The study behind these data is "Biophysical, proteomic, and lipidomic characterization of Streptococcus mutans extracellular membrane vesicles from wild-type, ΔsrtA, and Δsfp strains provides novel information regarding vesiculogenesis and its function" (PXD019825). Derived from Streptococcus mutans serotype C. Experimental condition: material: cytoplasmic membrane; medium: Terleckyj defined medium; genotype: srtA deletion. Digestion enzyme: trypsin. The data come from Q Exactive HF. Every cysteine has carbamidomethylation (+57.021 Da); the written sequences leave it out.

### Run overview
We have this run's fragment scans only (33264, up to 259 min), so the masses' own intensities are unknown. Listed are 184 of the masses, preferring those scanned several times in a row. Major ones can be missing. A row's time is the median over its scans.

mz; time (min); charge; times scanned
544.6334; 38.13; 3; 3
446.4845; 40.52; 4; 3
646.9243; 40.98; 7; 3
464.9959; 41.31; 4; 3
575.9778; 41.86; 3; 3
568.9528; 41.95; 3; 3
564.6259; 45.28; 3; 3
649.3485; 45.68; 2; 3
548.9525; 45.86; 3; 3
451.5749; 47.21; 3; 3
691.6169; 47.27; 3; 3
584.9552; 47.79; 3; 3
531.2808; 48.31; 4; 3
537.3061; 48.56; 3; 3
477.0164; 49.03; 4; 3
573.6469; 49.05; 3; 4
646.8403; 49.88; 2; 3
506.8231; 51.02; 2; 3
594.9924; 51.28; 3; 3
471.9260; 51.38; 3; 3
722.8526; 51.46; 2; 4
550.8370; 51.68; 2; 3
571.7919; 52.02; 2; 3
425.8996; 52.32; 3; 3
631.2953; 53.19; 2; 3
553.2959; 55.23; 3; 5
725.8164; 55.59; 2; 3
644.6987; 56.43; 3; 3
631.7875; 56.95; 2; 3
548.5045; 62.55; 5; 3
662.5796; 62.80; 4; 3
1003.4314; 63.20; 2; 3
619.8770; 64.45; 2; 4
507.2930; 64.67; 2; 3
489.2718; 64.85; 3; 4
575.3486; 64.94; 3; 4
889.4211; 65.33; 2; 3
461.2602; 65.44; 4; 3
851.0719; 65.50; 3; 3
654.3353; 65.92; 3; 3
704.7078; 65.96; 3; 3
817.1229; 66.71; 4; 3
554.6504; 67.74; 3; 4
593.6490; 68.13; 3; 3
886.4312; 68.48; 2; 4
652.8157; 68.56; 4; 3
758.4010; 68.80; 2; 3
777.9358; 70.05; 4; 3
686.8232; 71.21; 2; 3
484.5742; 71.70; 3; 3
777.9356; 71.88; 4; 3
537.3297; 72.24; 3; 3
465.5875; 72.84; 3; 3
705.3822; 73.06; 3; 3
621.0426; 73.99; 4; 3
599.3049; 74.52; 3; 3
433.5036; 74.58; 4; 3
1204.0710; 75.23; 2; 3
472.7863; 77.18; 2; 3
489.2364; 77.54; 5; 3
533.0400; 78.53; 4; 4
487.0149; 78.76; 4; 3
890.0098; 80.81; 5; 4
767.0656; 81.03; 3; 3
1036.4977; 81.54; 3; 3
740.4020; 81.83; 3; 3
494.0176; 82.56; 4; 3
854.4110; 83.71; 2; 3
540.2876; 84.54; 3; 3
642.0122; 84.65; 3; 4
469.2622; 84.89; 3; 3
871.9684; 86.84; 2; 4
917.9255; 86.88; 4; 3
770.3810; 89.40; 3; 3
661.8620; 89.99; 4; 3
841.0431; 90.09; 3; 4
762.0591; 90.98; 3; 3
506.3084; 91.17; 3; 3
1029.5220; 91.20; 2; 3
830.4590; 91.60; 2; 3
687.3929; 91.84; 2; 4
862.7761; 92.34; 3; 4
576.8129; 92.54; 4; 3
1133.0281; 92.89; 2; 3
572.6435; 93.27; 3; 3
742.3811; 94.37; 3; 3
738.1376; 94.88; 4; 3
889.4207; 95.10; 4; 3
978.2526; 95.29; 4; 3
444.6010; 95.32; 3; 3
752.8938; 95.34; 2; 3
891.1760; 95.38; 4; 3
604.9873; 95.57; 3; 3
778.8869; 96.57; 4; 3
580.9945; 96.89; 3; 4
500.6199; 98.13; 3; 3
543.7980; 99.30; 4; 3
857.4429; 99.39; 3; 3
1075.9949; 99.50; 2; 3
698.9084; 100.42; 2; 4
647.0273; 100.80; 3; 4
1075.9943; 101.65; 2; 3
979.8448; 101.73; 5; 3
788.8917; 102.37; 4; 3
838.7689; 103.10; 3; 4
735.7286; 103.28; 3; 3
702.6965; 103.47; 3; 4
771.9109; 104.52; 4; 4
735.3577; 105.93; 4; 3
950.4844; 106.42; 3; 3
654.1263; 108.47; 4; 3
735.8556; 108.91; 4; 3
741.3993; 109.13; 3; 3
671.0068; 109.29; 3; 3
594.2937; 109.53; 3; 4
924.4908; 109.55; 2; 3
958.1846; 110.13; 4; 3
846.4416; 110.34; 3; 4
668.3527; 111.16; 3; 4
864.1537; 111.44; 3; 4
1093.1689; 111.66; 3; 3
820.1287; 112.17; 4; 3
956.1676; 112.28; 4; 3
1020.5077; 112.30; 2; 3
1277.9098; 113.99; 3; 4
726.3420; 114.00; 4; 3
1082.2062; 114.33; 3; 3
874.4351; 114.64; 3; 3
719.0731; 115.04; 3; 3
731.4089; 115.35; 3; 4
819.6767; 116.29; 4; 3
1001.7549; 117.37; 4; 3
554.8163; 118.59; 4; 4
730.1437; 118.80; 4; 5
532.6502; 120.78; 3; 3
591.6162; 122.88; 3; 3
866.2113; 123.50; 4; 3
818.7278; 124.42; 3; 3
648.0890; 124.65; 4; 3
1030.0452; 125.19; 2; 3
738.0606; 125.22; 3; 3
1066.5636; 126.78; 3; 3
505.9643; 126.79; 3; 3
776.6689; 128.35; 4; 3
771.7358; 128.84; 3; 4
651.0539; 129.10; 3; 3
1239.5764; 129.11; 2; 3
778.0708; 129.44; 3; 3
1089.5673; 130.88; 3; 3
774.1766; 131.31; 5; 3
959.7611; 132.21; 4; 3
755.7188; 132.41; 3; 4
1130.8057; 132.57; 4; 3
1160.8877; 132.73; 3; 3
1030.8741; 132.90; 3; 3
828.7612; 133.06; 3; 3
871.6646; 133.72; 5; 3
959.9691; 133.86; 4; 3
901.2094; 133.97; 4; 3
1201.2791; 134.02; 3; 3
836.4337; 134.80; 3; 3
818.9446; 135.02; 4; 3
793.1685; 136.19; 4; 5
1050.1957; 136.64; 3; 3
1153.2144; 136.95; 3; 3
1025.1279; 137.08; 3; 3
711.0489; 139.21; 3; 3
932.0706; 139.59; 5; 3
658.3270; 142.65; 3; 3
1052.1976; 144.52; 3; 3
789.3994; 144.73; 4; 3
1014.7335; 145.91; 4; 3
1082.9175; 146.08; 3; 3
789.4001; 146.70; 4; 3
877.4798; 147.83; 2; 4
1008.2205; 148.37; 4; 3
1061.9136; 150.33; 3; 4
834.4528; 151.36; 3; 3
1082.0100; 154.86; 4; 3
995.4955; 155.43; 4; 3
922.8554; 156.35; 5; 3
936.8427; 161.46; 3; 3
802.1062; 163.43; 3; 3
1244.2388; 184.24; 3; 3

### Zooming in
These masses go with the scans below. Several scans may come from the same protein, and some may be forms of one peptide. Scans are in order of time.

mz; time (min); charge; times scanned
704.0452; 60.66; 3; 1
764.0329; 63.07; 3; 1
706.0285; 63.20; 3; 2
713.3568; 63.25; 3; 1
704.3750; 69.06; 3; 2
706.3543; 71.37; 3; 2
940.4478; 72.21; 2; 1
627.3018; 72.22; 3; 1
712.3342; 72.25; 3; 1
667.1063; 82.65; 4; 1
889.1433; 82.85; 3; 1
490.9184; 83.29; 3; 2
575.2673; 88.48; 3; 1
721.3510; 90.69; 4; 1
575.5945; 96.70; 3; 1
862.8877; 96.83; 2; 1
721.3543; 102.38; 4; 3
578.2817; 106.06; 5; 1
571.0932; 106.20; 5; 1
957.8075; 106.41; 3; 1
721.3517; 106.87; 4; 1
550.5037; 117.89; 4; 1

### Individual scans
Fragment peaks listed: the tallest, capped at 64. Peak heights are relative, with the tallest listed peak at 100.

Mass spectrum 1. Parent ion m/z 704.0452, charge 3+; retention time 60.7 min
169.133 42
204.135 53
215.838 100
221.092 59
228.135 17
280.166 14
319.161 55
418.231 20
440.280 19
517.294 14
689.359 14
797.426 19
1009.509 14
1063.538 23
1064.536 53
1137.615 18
ID: YGTPVAGSQIKNTLYVVDGK, fairly confident, 90%
Assigned peaks:
mz,ion
204.135,y2
221.092,b2
228.135,internal-VAG
319.161,y3
418.231,y4
517.294,y5
797.426,b15 2+

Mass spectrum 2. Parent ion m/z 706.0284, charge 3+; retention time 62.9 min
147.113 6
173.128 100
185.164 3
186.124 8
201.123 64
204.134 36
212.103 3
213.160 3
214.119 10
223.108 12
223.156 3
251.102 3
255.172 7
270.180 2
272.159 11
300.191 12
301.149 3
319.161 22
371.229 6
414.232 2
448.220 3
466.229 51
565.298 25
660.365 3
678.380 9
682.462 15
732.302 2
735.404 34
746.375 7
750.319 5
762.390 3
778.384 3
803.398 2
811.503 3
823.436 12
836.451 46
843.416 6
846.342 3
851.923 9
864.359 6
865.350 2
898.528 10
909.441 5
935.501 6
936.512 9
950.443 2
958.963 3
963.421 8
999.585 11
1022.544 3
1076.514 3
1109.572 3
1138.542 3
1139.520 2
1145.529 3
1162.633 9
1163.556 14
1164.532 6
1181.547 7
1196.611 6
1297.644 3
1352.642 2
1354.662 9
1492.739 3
ID: SLVNPNHGTSSSVTGLVFDGK, confident, 99%
Assigned peaks:
mz,ion
147.113,y1
173.128,a2
185.164,internal-LV-CO
186.124,y2-H2O
201.123,b2
204.134,y2
212.103,internal-NP
213.160,internal-LV
214.119,internal-VN
270.180,internal-GLV
272.159,internal-TGL
300.191,b3
301.149,y3-H2O
319.161,y3
371.229,internal-VTGL
414.232,b4
448.220,y4-H2O
466.229,y4
565.298,y5
660.365,y6-H2O
678.380,y6
735.404,y7
746.375,y15 2+
762.390,b7
803.398,y16 2+
836.451,y8
843.416,y17-NH3 2+
851.923,y17 2+
1022.544,y10
1076.514,b11-H2O
1109.572,y11
1163.556,b12-H2O
1164.532,b12-NH3
1181.547,b12
1196.611,y12

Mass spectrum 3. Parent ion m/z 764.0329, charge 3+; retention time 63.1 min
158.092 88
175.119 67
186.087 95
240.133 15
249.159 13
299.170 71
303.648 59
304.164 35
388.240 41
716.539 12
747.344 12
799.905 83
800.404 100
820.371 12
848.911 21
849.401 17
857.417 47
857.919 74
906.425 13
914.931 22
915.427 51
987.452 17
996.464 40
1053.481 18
ID: NAIYDN(deam)GNKVLSYYGNDGRR, fairly confident, 85%
Assigned peaks:
mz,ion
158.092,a2
175.119,y1
186.087,b2
299.170,b3
388.240,y3
799.905,y14 2+
800.404,y14 2+ iso1
820.371,y7-NH3
848.911,y15-NH3 2+
857.417,y15 2+
857.919,y15 2+ iso1
906.425,y16-NH3 2+
914.931,y16 2+
987.452,y17-H2O 2+
996.464,y17 2+

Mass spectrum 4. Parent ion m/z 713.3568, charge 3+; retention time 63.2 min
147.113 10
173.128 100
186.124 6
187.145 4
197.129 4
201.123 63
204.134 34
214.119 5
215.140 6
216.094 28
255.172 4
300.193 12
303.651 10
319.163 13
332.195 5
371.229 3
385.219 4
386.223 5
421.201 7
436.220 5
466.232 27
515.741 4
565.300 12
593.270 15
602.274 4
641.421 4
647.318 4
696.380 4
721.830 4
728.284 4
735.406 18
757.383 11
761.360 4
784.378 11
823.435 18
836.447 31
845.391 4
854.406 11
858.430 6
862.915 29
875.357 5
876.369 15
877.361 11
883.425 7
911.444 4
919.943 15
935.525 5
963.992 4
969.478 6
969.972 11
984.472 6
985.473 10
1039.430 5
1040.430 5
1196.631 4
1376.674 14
ID: no confident match

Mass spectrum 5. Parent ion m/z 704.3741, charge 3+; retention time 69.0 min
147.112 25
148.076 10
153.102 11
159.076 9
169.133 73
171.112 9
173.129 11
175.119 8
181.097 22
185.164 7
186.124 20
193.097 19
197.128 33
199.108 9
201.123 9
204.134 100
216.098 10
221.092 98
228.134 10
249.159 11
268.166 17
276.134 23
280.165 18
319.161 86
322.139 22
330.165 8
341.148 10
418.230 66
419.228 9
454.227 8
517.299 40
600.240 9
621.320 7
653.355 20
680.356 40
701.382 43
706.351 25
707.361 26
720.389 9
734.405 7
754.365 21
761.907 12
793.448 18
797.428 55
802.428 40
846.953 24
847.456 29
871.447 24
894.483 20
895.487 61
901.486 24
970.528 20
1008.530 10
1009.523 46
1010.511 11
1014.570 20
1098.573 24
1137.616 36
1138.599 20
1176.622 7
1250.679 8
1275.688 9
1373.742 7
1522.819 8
Against scan 1, this peptide measures about 0.99 Da heavier. The peaks in common include that scan's b2, y2, y3, y4 and y5.
ID: YGTPVAGSQIKN(deam)TLYVVDGK, confident, 99%
Assigned peaks:
mz,ion
147.112,y1
159.076,internal-GT
169.133,internal-PV-CO
171.112,internal-VA
181.097,internal-TP-H2O
186.124,y2-H2O
193.097,a2
197.128,internal-PV
199.108,internal-TP
204.134,y2
216.098,internal-SQ
221.092,b2
228.134,internal-VAG
268.166,internal-PVA
319.161,y3
322.139,b3
330.165,internal-N(deam)TL
418.230,y4
517.299,y5
680.356,y6
761.907,y14 2+
793.448,y7
797.428,y15 2+
846.953,y16 2+
847.456,y16 2+ iso1
894.483,y8
895.487,y17 2+
1009.523,y9
1137.616,y10
1522.819,y14

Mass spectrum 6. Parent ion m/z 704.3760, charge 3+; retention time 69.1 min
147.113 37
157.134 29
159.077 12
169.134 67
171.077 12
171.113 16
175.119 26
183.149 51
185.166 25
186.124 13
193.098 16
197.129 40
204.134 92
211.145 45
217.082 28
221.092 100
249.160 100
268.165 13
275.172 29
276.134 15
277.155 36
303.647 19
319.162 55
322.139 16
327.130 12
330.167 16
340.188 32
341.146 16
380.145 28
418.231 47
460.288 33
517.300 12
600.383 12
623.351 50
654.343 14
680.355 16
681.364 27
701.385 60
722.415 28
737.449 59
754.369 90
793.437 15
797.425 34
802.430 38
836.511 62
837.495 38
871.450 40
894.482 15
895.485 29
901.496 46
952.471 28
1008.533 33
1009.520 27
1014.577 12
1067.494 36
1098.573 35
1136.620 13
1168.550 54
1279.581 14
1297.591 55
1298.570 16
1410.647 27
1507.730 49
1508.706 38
Same precursor as scan 5 and at about the same time. A modification may sit on another residue here, which would move the fragments between the two sites. Recurring here: that scan's y3, y4, y5, y6, y7, y8, y15 2+ and y17 2+.
ID: YGTPVAGSQ(deam)IKNTLYVVDGK, leaning, 70%; alternatively YGTPVAGSQIKN(deam)TLYVVDGK, doubtful, 15%; alternatively YGTPVAGSQIKNTLYVVDGK at M+1, doubtful, 10%
Assigned peaks (best match):
mz,ion
147.113,y1
186.124,y2-H2O
193.098,a2
204.134,y2
221.092,b2
268.165,internal-PVA
319.162,y3
322.139,b3
330.167,internal-SQ(deam)I
418.231,y4
517.300,y5
680.355,y6
681.364,y12-NH3 2+
793.437,y7
797.425,y15 2+
894.482,y8
895.485,y17 2+
1008.533,y9
1136.620,y10

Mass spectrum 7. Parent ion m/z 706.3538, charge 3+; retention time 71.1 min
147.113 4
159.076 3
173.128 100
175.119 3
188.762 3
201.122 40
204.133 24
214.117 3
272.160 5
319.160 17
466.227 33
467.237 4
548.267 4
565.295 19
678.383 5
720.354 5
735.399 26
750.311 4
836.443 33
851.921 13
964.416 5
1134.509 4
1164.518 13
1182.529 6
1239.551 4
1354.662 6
Relative to scan 2, the neutral mass is about 0.98 Da heavier. The peaks in common include scan 2's y2, y3, y4, y5, y6, y7, y8 and y17 2+. Shifted by that mass: scan 2's b12 to 1182.529.
ID: SLVN(deam)PNHGTSSSVTGLVFDGK, fairly confident, 95%
Assigned peaks:
mz,ion
147.113,y1
159.076,internal-GT
173.128,a2
201.122,b2
204.133,y2
272.160,internal-TGL
319.160,y3
466.227,y4
565.295,y5
678.383,y6
735.399,y7
836.443,y8
851.921,y17 2+
1164.518,b12-H2O
1182.529,b12
1354.662,y14

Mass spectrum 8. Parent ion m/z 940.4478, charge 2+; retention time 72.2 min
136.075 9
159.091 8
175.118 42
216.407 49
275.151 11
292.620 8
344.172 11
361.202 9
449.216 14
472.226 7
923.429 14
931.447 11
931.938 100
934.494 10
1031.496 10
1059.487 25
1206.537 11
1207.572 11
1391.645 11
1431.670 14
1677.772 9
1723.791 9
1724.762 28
ID: RYENGYYLFGQQWR, confident, 99%
Assigned peaks:
mz,ion
136.075,Imm-Y
159.091,Imm-W
175.118,y1
344.172,y2-NH3
361.202,y2
449.216,b3
472.226,y3-NH3
931.447,prec-H2O 2+
931.938,prec-NH3 2+
934.494,y7
1031.496,a8
1059.487,b8
1206.537,b9
1391.645,b11
1431.670,y11
1723.791,y13

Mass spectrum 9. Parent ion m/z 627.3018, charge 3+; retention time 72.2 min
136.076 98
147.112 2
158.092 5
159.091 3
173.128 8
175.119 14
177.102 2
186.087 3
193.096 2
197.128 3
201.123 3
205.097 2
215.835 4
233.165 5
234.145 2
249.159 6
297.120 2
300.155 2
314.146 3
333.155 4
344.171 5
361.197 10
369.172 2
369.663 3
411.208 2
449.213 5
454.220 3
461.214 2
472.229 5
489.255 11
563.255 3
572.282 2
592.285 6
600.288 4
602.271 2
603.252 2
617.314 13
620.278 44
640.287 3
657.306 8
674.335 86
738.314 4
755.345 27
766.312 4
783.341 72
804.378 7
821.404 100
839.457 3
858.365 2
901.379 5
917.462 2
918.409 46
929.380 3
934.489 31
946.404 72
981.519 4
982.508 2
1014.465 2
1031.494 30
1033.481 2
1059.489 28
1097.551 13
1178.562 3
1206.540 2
The same neutral mass as scan 8, at another charge and at about the same time. Shared peaks include scan 8's b3, b8, y1, y2 and y7.
ID: RYENGYYLFGQQWR, confident, 99%
Assigned peaks:
mz,ion
136.076,Imm-Y
158.092,y1-NH3
159.091,Imm-W
175.119,y1
177.102,internal-FG-CO
186.087,internal-GQ
205.097,internal-FG
314.146,internal-GQQ
333.155,internal-FGQ
344.171,y2-NH3
361.197,y2
411.208,y6 2+
449.213,b3
461.214,internal-FGQQ
472.229,y3-NH3
489.255,y3
563.255,b4
592.285,a5
600.288,y4-NH3
602.271,b5-H2O
603.252,b5-NH3
617.314,y4
620.278,b5
657.306,y5-NH3
674.335,y5
755.345,a6
766.312,b6-NH3
783.341,b6
804.378,y6-NH3
821.404,y6
917.462,y7-NH3
918.409,a7
929.380,b7-NH3
934.489,y7
946.404,b7
1031.494,a8
1059.489,b8
1097.551,y8

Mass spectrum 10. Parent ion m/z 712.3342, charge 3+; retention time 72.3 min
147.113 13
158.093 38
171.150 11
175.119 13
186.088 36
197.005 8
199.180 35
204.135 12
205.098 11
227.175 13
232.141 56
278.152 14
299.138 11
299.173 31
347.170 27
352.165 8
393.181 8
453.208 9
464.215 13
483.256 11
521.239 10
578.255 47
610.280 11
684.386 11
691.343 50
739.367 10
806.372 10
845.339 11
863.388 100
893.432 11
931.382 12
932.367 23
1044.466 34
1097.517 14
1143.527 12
ID: NAIYDN(deam)GNKVLSYYGNDGR at M+1, tentative, 55%; alternatively NAIYDNGNKVLSYYGN(deam)DGR at M+1, doubtful, 20%; alternatively NAIYDNGN(deam)KVLSYYGNDGR at M+1, doubtful, 10%
Assigned peaks (best match):
mz,ion
158.093,a2
175.119,y1
186.088,b2
232.141,y2
299.173,b3
347.170,y3
845.339,b8-H2O
931.382,y8
1044.466,y9
1143.527,y10

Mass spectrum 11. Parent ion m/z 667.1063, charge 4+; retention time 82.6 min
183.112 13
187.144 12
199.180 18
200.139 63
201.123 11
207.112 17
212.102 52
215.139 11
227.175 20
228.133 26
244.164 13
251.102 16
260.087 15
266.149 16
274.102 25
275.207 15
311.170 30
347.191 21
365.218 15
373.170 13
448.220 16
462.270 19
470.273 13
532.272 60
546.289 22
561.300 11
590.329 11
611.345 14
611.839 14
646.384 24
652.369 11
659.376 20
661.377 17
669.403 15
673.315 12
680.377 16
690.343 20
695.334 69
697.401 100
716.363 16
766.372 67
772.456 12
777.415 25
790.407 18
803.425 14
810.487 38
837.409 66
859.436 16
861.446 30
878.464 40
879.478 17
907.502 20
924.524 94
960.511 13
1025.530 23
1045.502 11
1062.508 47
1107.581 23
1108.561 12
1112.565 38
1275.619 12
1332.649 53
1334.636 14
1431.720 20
ID: NIIRAEINPNVVGYSFTMEEIKK, confident, 99%
Assigned peaks:
mz,ion
200.139,a2
228.133,b2
275.207,y2
311.170,internal-PNV
470.273,internal-IRAE
646.384,y5
669.403,a6
680.377,b6-NH3
697.401,b6
716.363,y12 2+
777.415,y6
810.487,b7
861.446,y7-NH3
878.464,y7
907.502,b8-NH3
924.524,b8
1025.530,y8
1112.565,y9
1275.619,y10
1332.649,y11
1431.720,y12
Probably co-isolated: IGYNLELSGDVAAYGQAEK/3 at m/z 666.66, with y3 347.191, b4 448.220, y5 532.272, b5 561.300, b6 690.343, y6 695.334, y7 766.372, b7 803.425, y8 837.409, b10 1062.508

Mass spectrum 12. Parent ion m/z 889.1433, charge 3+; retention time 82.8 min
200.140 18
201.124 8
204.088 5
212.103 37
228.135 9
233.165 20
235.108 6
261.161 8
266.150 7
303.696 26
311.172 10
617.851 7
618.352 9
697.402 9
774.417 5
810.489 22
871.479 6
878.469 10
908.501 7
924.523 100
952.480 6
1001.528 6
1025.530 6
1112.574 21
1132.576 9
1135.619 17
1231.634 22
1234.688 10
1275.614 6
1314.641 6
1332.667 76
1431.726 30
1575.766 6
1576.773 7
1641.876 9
Same neutral mass as scan 11, in a different charge state and at about the same time. The peaks in common include scan 11's b7, b8, y7, y8, y9, y10, y11 and y12.
ID: NIIRAEINPNVVGYSFTMEEIKK, fairly confident, 90%
Assigned peaks:
mz,ion
200.140,a2
212.103,internal-NP
228.135,b2
235.108,internal-SF
311.172,internal-PNV
617.851,b11 2+
618.352,b11 2+ iso1
697.402,b6
810.489,b7
878.469,y7
924.523,b8
1001.528,b18-H2O 2+
1025.530,y8
1112.574,y9
1135.619,b10
1234.688,b11
1275.614,y10
1314.641,y11-H2O
1332.667,y11
1431.726,y12

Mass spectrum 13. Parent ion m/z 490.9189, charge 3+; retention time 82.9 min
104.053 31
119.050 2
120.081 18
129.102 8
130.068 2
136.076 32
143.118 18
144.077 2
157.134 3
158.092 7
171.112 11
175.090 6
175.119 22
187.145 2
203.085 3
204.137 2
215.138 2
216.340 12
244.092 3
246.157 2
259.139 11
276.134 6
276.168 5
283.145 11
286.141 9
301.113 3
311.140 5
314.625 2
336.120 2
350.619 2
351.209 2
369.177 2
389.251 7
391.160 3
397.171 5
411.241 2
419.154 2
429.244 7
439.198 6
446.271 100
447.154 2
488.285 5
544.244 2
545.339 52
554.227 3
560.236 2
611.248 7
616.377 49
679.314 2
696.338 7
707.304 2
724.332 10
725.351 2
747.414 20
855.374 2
ID: YFQN(deam)GIMAVGLTR, confident, 98%
Assigned peaks:
mz,ion
104.053,Imm-M
120.081,Imm-F
136.076,Imm-Y
143.118,internal-GI-CO
158.092,y1-NH3
171.112,internal-GI
175.090,internal-MA-CO
175.119,y1
187.145,internal-LT-CO
203.085,internal-MA
215.138,internal-LT
244.092,internal-QN(deam)
259.139,y2-NH3
276.134,internal-FQ
276.168,y2
283.145,a2
286.141,internal-N(deam)GI
301.113,internal-QN(deam)G
311.140,b2
389.251,y3
391.160,internal-FQN(deam)
429.244,y4-NH3
439.198,b3
446.271,y4
545.339,y5
554.227,b4
611.248,b5
616.377,y6
696.338,a6
707.304,b6-NH3
724.332,b6
747.414,y7
855.374,b7

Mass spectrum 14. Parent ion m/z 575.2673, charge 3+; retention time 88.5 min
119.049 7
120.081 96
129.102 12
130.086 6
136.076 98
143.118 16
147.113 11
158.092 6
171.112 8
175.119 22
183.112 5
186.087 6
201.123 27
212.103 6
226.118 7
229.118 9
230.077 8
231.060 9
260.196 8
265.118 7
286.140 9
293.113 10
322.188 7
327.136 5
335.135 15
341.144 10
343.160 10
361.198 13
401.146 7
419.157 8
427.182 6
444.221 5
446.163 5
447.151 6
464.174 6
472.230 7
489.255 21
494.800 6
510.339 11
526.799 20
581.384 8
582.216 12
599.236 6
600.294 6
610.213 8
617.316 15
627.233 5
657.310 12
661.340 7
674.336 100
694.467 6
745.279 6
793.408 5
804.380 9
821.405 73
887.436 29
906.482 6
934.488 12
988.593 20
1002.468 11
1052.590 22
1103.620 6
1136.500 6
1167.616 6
Compared with scan 8, the neutral mass is about 156.10 Da lighter. Recurring here: that scan's y1, y2 and y7. Moved by the same mass: scan 8's b3 to 293.113 (b2 here).
ID: YENGYYLFGQQWR, confident, 99%
Assigned peaks:
mz,ion
120.081,Imm-F
136.076,Imm-Y
158.092,y1-NH3
175.119,y1
186.087,internal-GQ
265.118,a2
293.113,b2
335.135,internal-NGY
361.198,y2
446.163,b4-H2O
447.151,b4-NH3
464.174,b4
472.230,y3-NH3
489.255,y3
610.213,b5-NH3
617.316,y4
627.233,b5
657.310,y5-NH3
674.336,y5
804.380,y6-NH3
821.405,y6
934.488,y7
Probably co-isolated: INDLTDPNM(ox)LAHLLK/3 at m/z 575.31, with y1 147.113, y2 260.196, b3 343.160, y4 510.339, y9 1052.590, y10 1167.616

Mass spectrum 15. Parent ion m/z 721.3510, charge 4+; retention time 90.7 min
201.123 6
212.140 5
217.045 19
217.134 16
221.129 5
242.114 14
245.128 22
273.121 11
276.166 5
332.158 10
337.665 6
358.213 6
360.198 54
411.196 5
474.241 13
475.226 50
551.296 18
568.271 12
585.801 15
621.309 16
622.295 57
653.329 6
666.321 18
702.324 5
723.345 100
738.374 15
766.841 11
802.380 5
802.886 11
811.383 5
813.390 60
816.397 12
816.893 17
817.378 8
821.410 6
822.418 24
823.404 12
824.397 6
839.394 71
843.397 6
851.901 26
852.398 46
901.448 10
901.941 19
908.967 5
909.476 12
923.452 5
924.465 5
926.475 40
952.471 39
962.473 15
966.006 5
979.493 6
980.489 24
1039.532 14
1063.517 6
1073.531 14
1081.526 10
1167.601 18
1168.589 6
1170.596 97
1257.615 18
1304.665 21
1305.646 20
ID: NSKGEWFLFDHNGVAVTGTVTFN(deam)GQR, confident, 98%
Assigned peaks:
mz,ion
360.198,y3
475.226,y4
568.271,b15 3+
622.295,y5
702.324,b6
723.345,y6
766.841,b13 2+
816.397,b14 2+
816.893,b14 2+ iso1
821.410,y16-NH3 2+
822.418,y7
843.397,b15-NH3 2+
851.901,b15 2+
852.398,b15 2+ iso1
901.448,b16 2+
923.452,y8
962.473,b8
980.489,y9
1063.517,y10-H2O
1081.526,y10

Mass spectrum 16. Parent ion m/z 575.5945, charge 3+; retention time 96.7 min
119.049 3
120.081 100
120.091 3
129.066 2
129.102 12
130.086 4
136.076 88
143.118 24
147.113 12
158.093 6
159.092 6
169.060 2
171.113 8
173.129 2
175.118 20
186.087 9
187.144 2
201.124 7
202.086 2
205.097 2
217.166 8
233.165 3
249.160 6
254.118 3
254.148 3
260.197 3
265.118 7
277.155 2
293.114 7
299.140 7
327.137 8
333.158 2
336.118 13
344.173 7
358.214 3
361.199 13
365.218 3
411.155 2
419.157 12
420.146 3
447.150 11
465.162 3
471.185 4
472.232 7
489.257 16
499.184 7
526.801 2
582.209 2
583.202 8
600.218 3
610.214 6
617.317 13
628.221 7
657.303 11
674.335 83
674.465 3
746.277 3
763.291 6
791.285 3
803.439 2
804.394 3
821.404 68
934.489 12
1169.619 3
Relative to scan 14, this peptide measures about 0.98 Da heavier. Recurring here: that scan's b2, y1, y2, y3, y4, y5, y6 and y7. Shifted by that mass: scan 14's b4 to 465.162, b5 to 628.221.
ID: YEN(deam)GYYLFGQQWR, confident, 98%
Assigned peaks:
mz,ion
120.081,Imm-F
136.076,Imm-Y
158.093,y1-NH3
159.092,Imm-W
175.118,y1
186.087,internal-GQ
205.097,internal-FG
249.160,internal-YL-CO
265.118,a2
277.155,internal-YL
293.114,b2
333.158,internal-FGQ
336.118,internal-N(deam)GY
344.173,y2-NH3
361.199,y2
447.150,b4-H2O
465.162,b4
472.232,y3-NH3
489.257,y3
499.184,internal-N(deam)GYY
610.214,b5-H2O
617.317,y4
628.221,b5
657.303,y5-NH3
674.335,y5
763.291,a6
791.285,b6
821.404,y6
934.489,y7

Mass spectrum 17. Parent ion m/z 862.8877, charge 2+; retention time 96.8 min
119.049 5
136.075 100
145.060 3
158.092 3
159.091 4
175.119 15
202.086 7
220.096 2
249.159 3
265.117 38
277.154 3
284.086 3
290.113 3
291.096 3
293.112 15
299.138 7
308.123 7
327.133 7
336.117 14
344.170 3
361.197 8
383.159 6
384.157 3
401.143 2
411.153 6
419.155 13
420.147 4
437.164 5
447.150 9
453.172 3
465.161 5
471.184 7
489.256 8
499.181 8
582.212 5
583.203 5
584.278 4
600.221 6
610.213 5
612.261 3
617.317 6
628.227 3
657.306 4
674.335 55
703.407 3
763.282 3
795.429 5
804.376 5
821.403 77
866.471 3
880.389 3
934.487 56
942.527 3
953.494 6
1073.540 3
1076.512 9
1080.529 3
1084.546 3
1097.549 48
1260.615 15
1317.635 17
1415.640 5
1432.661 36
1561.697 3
The same neutral mass as scan 16, in a different charge state and at about the same time. Recurring here: scan 16's b5, y1, y2, y3, y4, y5, y6 and y7.
ID: YEN(deam)GYYLFGQQWR, confident, 99%
Assigned peaks:
mz,ion
136.075,Imm-Y
158.092,y1-NH3
159.091,Imm-W
175.119,y1
249.159,internal-YL-CO
265.117,a2
277.154,internal-YL
293.112,b2
299.138,internal-YY-CO
327.133,internal-YY
336.117,internal-N(deam)GY
344.170,y2-NH3
361.197,y2
384.157,internal-GYY
437.164,a4
447.150,b4-H2O
465.161,b4
489.256,y3
499.181,internal-N(deam)GYY
610.213,b5-H2O
617.317,y4
628.227,b5
657.306,y5-NH3
674.335,y5
804.376,y6-NH3
821.403,y6
934.487,y7
1080.529,y8-NH3
1097.549,y8
1260.615,y9
1317.635,y10
1415.640,y11-NH3
1432.661,y11
1561.697,y12

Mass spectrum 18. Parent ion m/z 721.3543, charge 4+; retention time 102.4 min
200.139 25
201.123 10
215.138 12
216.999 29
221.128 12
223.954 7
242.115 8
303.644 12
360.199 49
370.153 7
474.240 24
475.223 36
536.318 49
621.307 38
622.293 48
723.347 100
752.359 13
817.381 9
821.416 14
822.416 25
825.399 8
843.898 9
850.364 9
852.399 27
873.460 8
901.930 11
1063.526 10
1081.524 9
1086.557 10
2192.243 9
The same precursor as scan 15, but 12 min later. Shared peaks include scan 15's y3, y4, y5, y6, y7 and y10.
ID: NSKGEWFLFDHNGVAVTGTVTFN(deam)GQR, tentative, 55%
Assigned peaks:
mz,ion
201.123,internal-VT
360.199,y3
475.223,y4
622.293,y5
723.347,y6
821.416,y16-NH3 2+
822.416,y7
1063.526,y10-H2O
1081.524,y10

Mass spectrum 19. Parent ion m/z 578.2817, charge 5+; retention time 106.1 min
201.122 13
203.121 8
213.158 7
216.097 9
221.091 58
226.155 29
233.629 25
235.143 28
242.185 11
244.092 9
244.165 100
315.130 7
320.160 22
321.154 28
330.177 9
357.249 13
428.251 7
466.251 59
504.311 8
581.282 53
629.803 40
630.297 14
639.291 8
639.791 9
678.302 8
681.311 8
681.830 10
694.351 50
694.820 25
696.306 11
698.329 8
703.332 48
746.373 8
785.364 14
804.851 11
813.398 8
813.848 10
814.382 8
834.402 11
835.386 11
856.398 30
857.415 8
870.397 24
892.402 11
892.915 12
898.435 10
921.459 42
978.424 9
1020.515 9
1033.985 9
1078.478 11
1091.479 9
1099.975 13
ID: GAGYVLKDQATNTYFSLVSDNTFLPK plus a calcium ion in place of two protons (+37.947 Da), site not determined, tentative, 40%
Assigned peaks:
mz,ion
226.155,y2-H2O
244.165,y2
320.160,internal-GYV
357.249,y3
504.311,y4
629.803,y11 2+
694.820,y12-NH3 2+
703.332,y12 2+
835.386,y14 2+
892.402,y15 2+
1033.985,y18-NH3 2+
1091.479,y19-NH3 2+
1099.975,y19 2+

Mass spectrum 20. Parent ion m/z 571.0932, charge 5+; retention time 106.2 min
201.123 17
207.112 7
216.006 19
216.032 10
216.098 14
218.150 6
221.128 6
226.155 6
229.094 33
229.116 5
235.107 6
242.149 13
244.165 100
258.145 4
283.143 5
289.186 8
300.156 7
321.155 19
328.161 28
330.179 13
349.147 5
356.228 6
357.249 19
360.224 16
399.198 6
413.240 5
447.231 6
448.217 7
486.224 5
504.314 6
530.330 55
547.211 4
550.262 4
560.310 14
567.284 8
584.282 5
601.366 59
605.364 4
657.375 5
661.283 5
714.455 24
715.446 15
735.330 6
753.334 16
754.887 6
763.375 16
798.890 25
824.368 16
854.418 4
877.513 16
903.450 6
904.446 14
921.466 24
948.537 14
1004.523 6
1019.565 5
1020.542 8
ID: GAGYVLKDQATNTYFSLVSDNTFLPK at M+2, leaning, 80%; alternatively GAGYVLKDQATN(deam)TYFSLVSDNTFLPK at M+1, doubtful, 5%
The 1 Da shift has two readings: isotope or deamidation.
Assigned peaks (best match):
mz,ion
226.155,y2-H2O
244.165,y2
321.155,a4
349.147,b4
357.249,y3
448.217,b5
504.314,y4
567.284,prec-NH3 5+
605.364,y5
903.450,y8-H2O
904.446,y8-NH3
921.466,y8
1020.542,y9

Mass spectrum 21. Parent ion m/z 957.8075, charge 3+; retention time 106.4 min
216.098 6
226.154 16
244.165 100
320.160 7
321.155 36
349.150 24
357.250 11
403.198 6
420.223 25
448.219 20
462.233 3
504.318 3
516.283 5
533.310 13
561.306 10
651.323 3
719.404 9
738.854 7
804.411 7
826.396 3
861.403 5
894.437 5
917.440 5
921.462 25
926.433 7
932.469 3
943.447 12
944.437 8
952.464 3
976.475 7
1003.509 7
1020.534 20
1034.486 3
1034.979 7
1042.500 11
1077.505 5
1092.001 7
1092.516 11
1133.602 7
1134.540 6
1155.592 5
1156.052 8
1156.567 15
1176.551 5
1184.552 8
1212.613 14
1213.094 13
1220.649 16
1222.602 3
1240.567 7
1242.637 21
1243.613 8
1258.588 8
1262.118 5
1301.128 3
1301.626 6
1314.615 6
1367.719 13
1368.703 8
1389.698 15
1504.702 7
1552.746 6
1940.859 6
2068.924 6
ID: unassigned

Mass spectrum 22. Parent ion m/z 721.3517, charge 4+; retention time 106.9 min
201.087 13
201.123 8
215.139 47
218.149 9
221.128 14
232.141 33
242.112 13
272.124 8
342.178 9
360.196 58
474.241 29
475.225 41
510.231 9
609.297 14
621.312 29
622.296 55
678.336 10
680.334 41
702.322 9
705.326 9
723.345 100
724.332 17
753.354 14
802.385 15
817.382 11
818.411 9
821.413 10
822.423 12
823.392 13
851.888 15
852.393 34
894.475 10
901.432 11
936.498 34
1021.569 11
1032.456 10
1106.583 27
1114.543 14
The same precursor as scan 15, but 16 min later. Recurring here: that scan's b6, b15 2+, b16 2+, y3, y4, y5, y6 and y7.
ID: NSKGEWFLFDHNGVAVTGTVTFN(deam)GQR, fairly confident, 85%
Assigned peaks:
mz,ion
342.178,internal-NGVA
360.196,y3
475.225,y4
622.296,y5
702.322,b6
705.326,y6-H2O
723.345,y6
821.413,y16-NH3 2+
822.423,y7
851.888,b15 2+
901.432,b16 2+

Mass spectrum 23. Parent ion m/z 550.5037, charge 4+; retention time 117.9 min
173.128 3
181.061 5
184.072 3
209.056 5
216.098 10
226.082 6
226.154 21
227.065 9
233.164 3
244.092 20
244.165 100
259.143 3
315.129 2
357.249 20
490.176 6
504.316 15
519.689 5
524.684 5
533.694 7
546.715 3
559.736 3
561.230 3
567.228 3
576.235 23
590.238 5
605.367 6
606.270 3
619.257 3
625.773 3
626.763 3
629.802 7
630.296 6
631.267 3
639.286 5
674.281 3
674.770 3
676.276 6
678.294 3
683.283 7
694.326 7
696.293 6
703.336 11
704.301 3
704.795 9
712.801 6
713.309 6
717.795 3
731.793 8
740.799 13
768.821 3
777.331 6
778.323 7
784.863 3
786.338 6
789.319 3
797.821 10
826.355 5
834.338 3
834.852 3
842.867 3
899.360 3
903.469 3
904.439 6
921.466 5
ID: DQATNTYFSLVSDNTFLPK + a calcium ion in place of two protons (+37.947 Da) (site open), fairly confident, 90%
Assigned peaks:
mz,ion
216.098,a2
226.082,b2-H2O
226.154,y2-H2O
227.065,b2-NH3
244.092,b2
244.165,y2
315.129,b3
357.249,y3
504.316,y4
605.367,y5
629.802,y11 2+
631.267,b6
694.326,y12-H2O 2+
703.336,y12 2+
784.863,y13 2+

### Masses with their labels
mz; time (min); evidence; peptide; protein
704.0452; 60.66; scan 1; YGTPVAGSQIKNTLYVVDGK; gtfC
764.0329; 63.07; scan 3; NAIYDN(deam)GNKVLSYYGNDGRR; gtfC
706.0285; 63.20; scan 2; SLVNPNHGTSSSVTGLVFDGK; gtfC
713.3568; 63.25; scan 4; not assigned; -
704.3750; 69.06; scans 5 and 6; YGTPVAGSQIKN(deam)TLYVVDGK; gtfC
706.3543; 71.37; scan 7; SLVN(deam)PNHGTSSSVTGLVFDGK; gtfC
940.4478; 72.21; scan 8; RYENGYYLFGQQWR; gtfC
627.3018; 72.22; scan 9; RYENGYYLFGQQWR; gtfC
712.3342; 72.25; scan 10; NAIYDN(deam)GNKVLSYYGNDGR at M+1 (uncertain); gtfC
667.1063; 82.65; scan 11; NIIRAEINPNVVGYSFTMEEIKK; gtfC
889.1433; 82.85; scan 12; NIIRAEINPNVVGYSFTMEEIKK; gtfC
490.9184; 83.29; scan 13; YFQN(deam)GIMAVGLTR; gtfC
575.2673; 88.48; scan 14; YENGYYLFGQQWR; gtfC
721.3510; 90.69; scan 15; NSKGEWFLFDHNGVAVTGTVTFN(deam)GQR; gtfC
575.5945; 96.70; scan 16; YEN(deam)GYYLFGQQWR; gtfC
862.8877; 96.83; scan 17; YEN(deam)GYYLFGQQWR; gtfC
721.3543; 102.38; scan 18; NSKGEWFLFDHNGVAVTGTVTFN(deam)GQR (uncertain); gtfC, if the peptide is right
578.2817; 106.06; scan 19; GAGYVLKDQATNTYFSLVSDNTFLPK plus a calcium ion in place of two protons (+37.947 Da), site not determined (only a guess); gtfC, if the peptide is right
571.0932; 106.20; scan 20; GAGYVLKDQATNTYFSLVSDNTFLPK at M+2 (uncertain); gtfC
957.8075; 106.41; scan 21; not assigned; -
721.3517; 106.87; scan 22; NSKGEWFLFDHNGVAVTGTVTFN(deam)GQR; gtfC
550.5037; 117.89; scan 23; DQATNTYFSLVSDNTFLPK with a calcium ion in place of two protons (+37.947 Da) (unlocalised); gtfC

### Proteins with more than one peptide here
- Scans 1, 2, 3, 5, 6, 7, 8, 9, 10, 11, 12, 13, 14, 15, 16, 17, 20, 22 and 23: 11 peptides of Glucosyltransferase-SI (gtfC, P13470). These scans cover residues 597-619, 978-997, 1057-1103, 1158-1203 and 1248-1273 of its 1455 residues. Scans 18 and 19 may belong here too.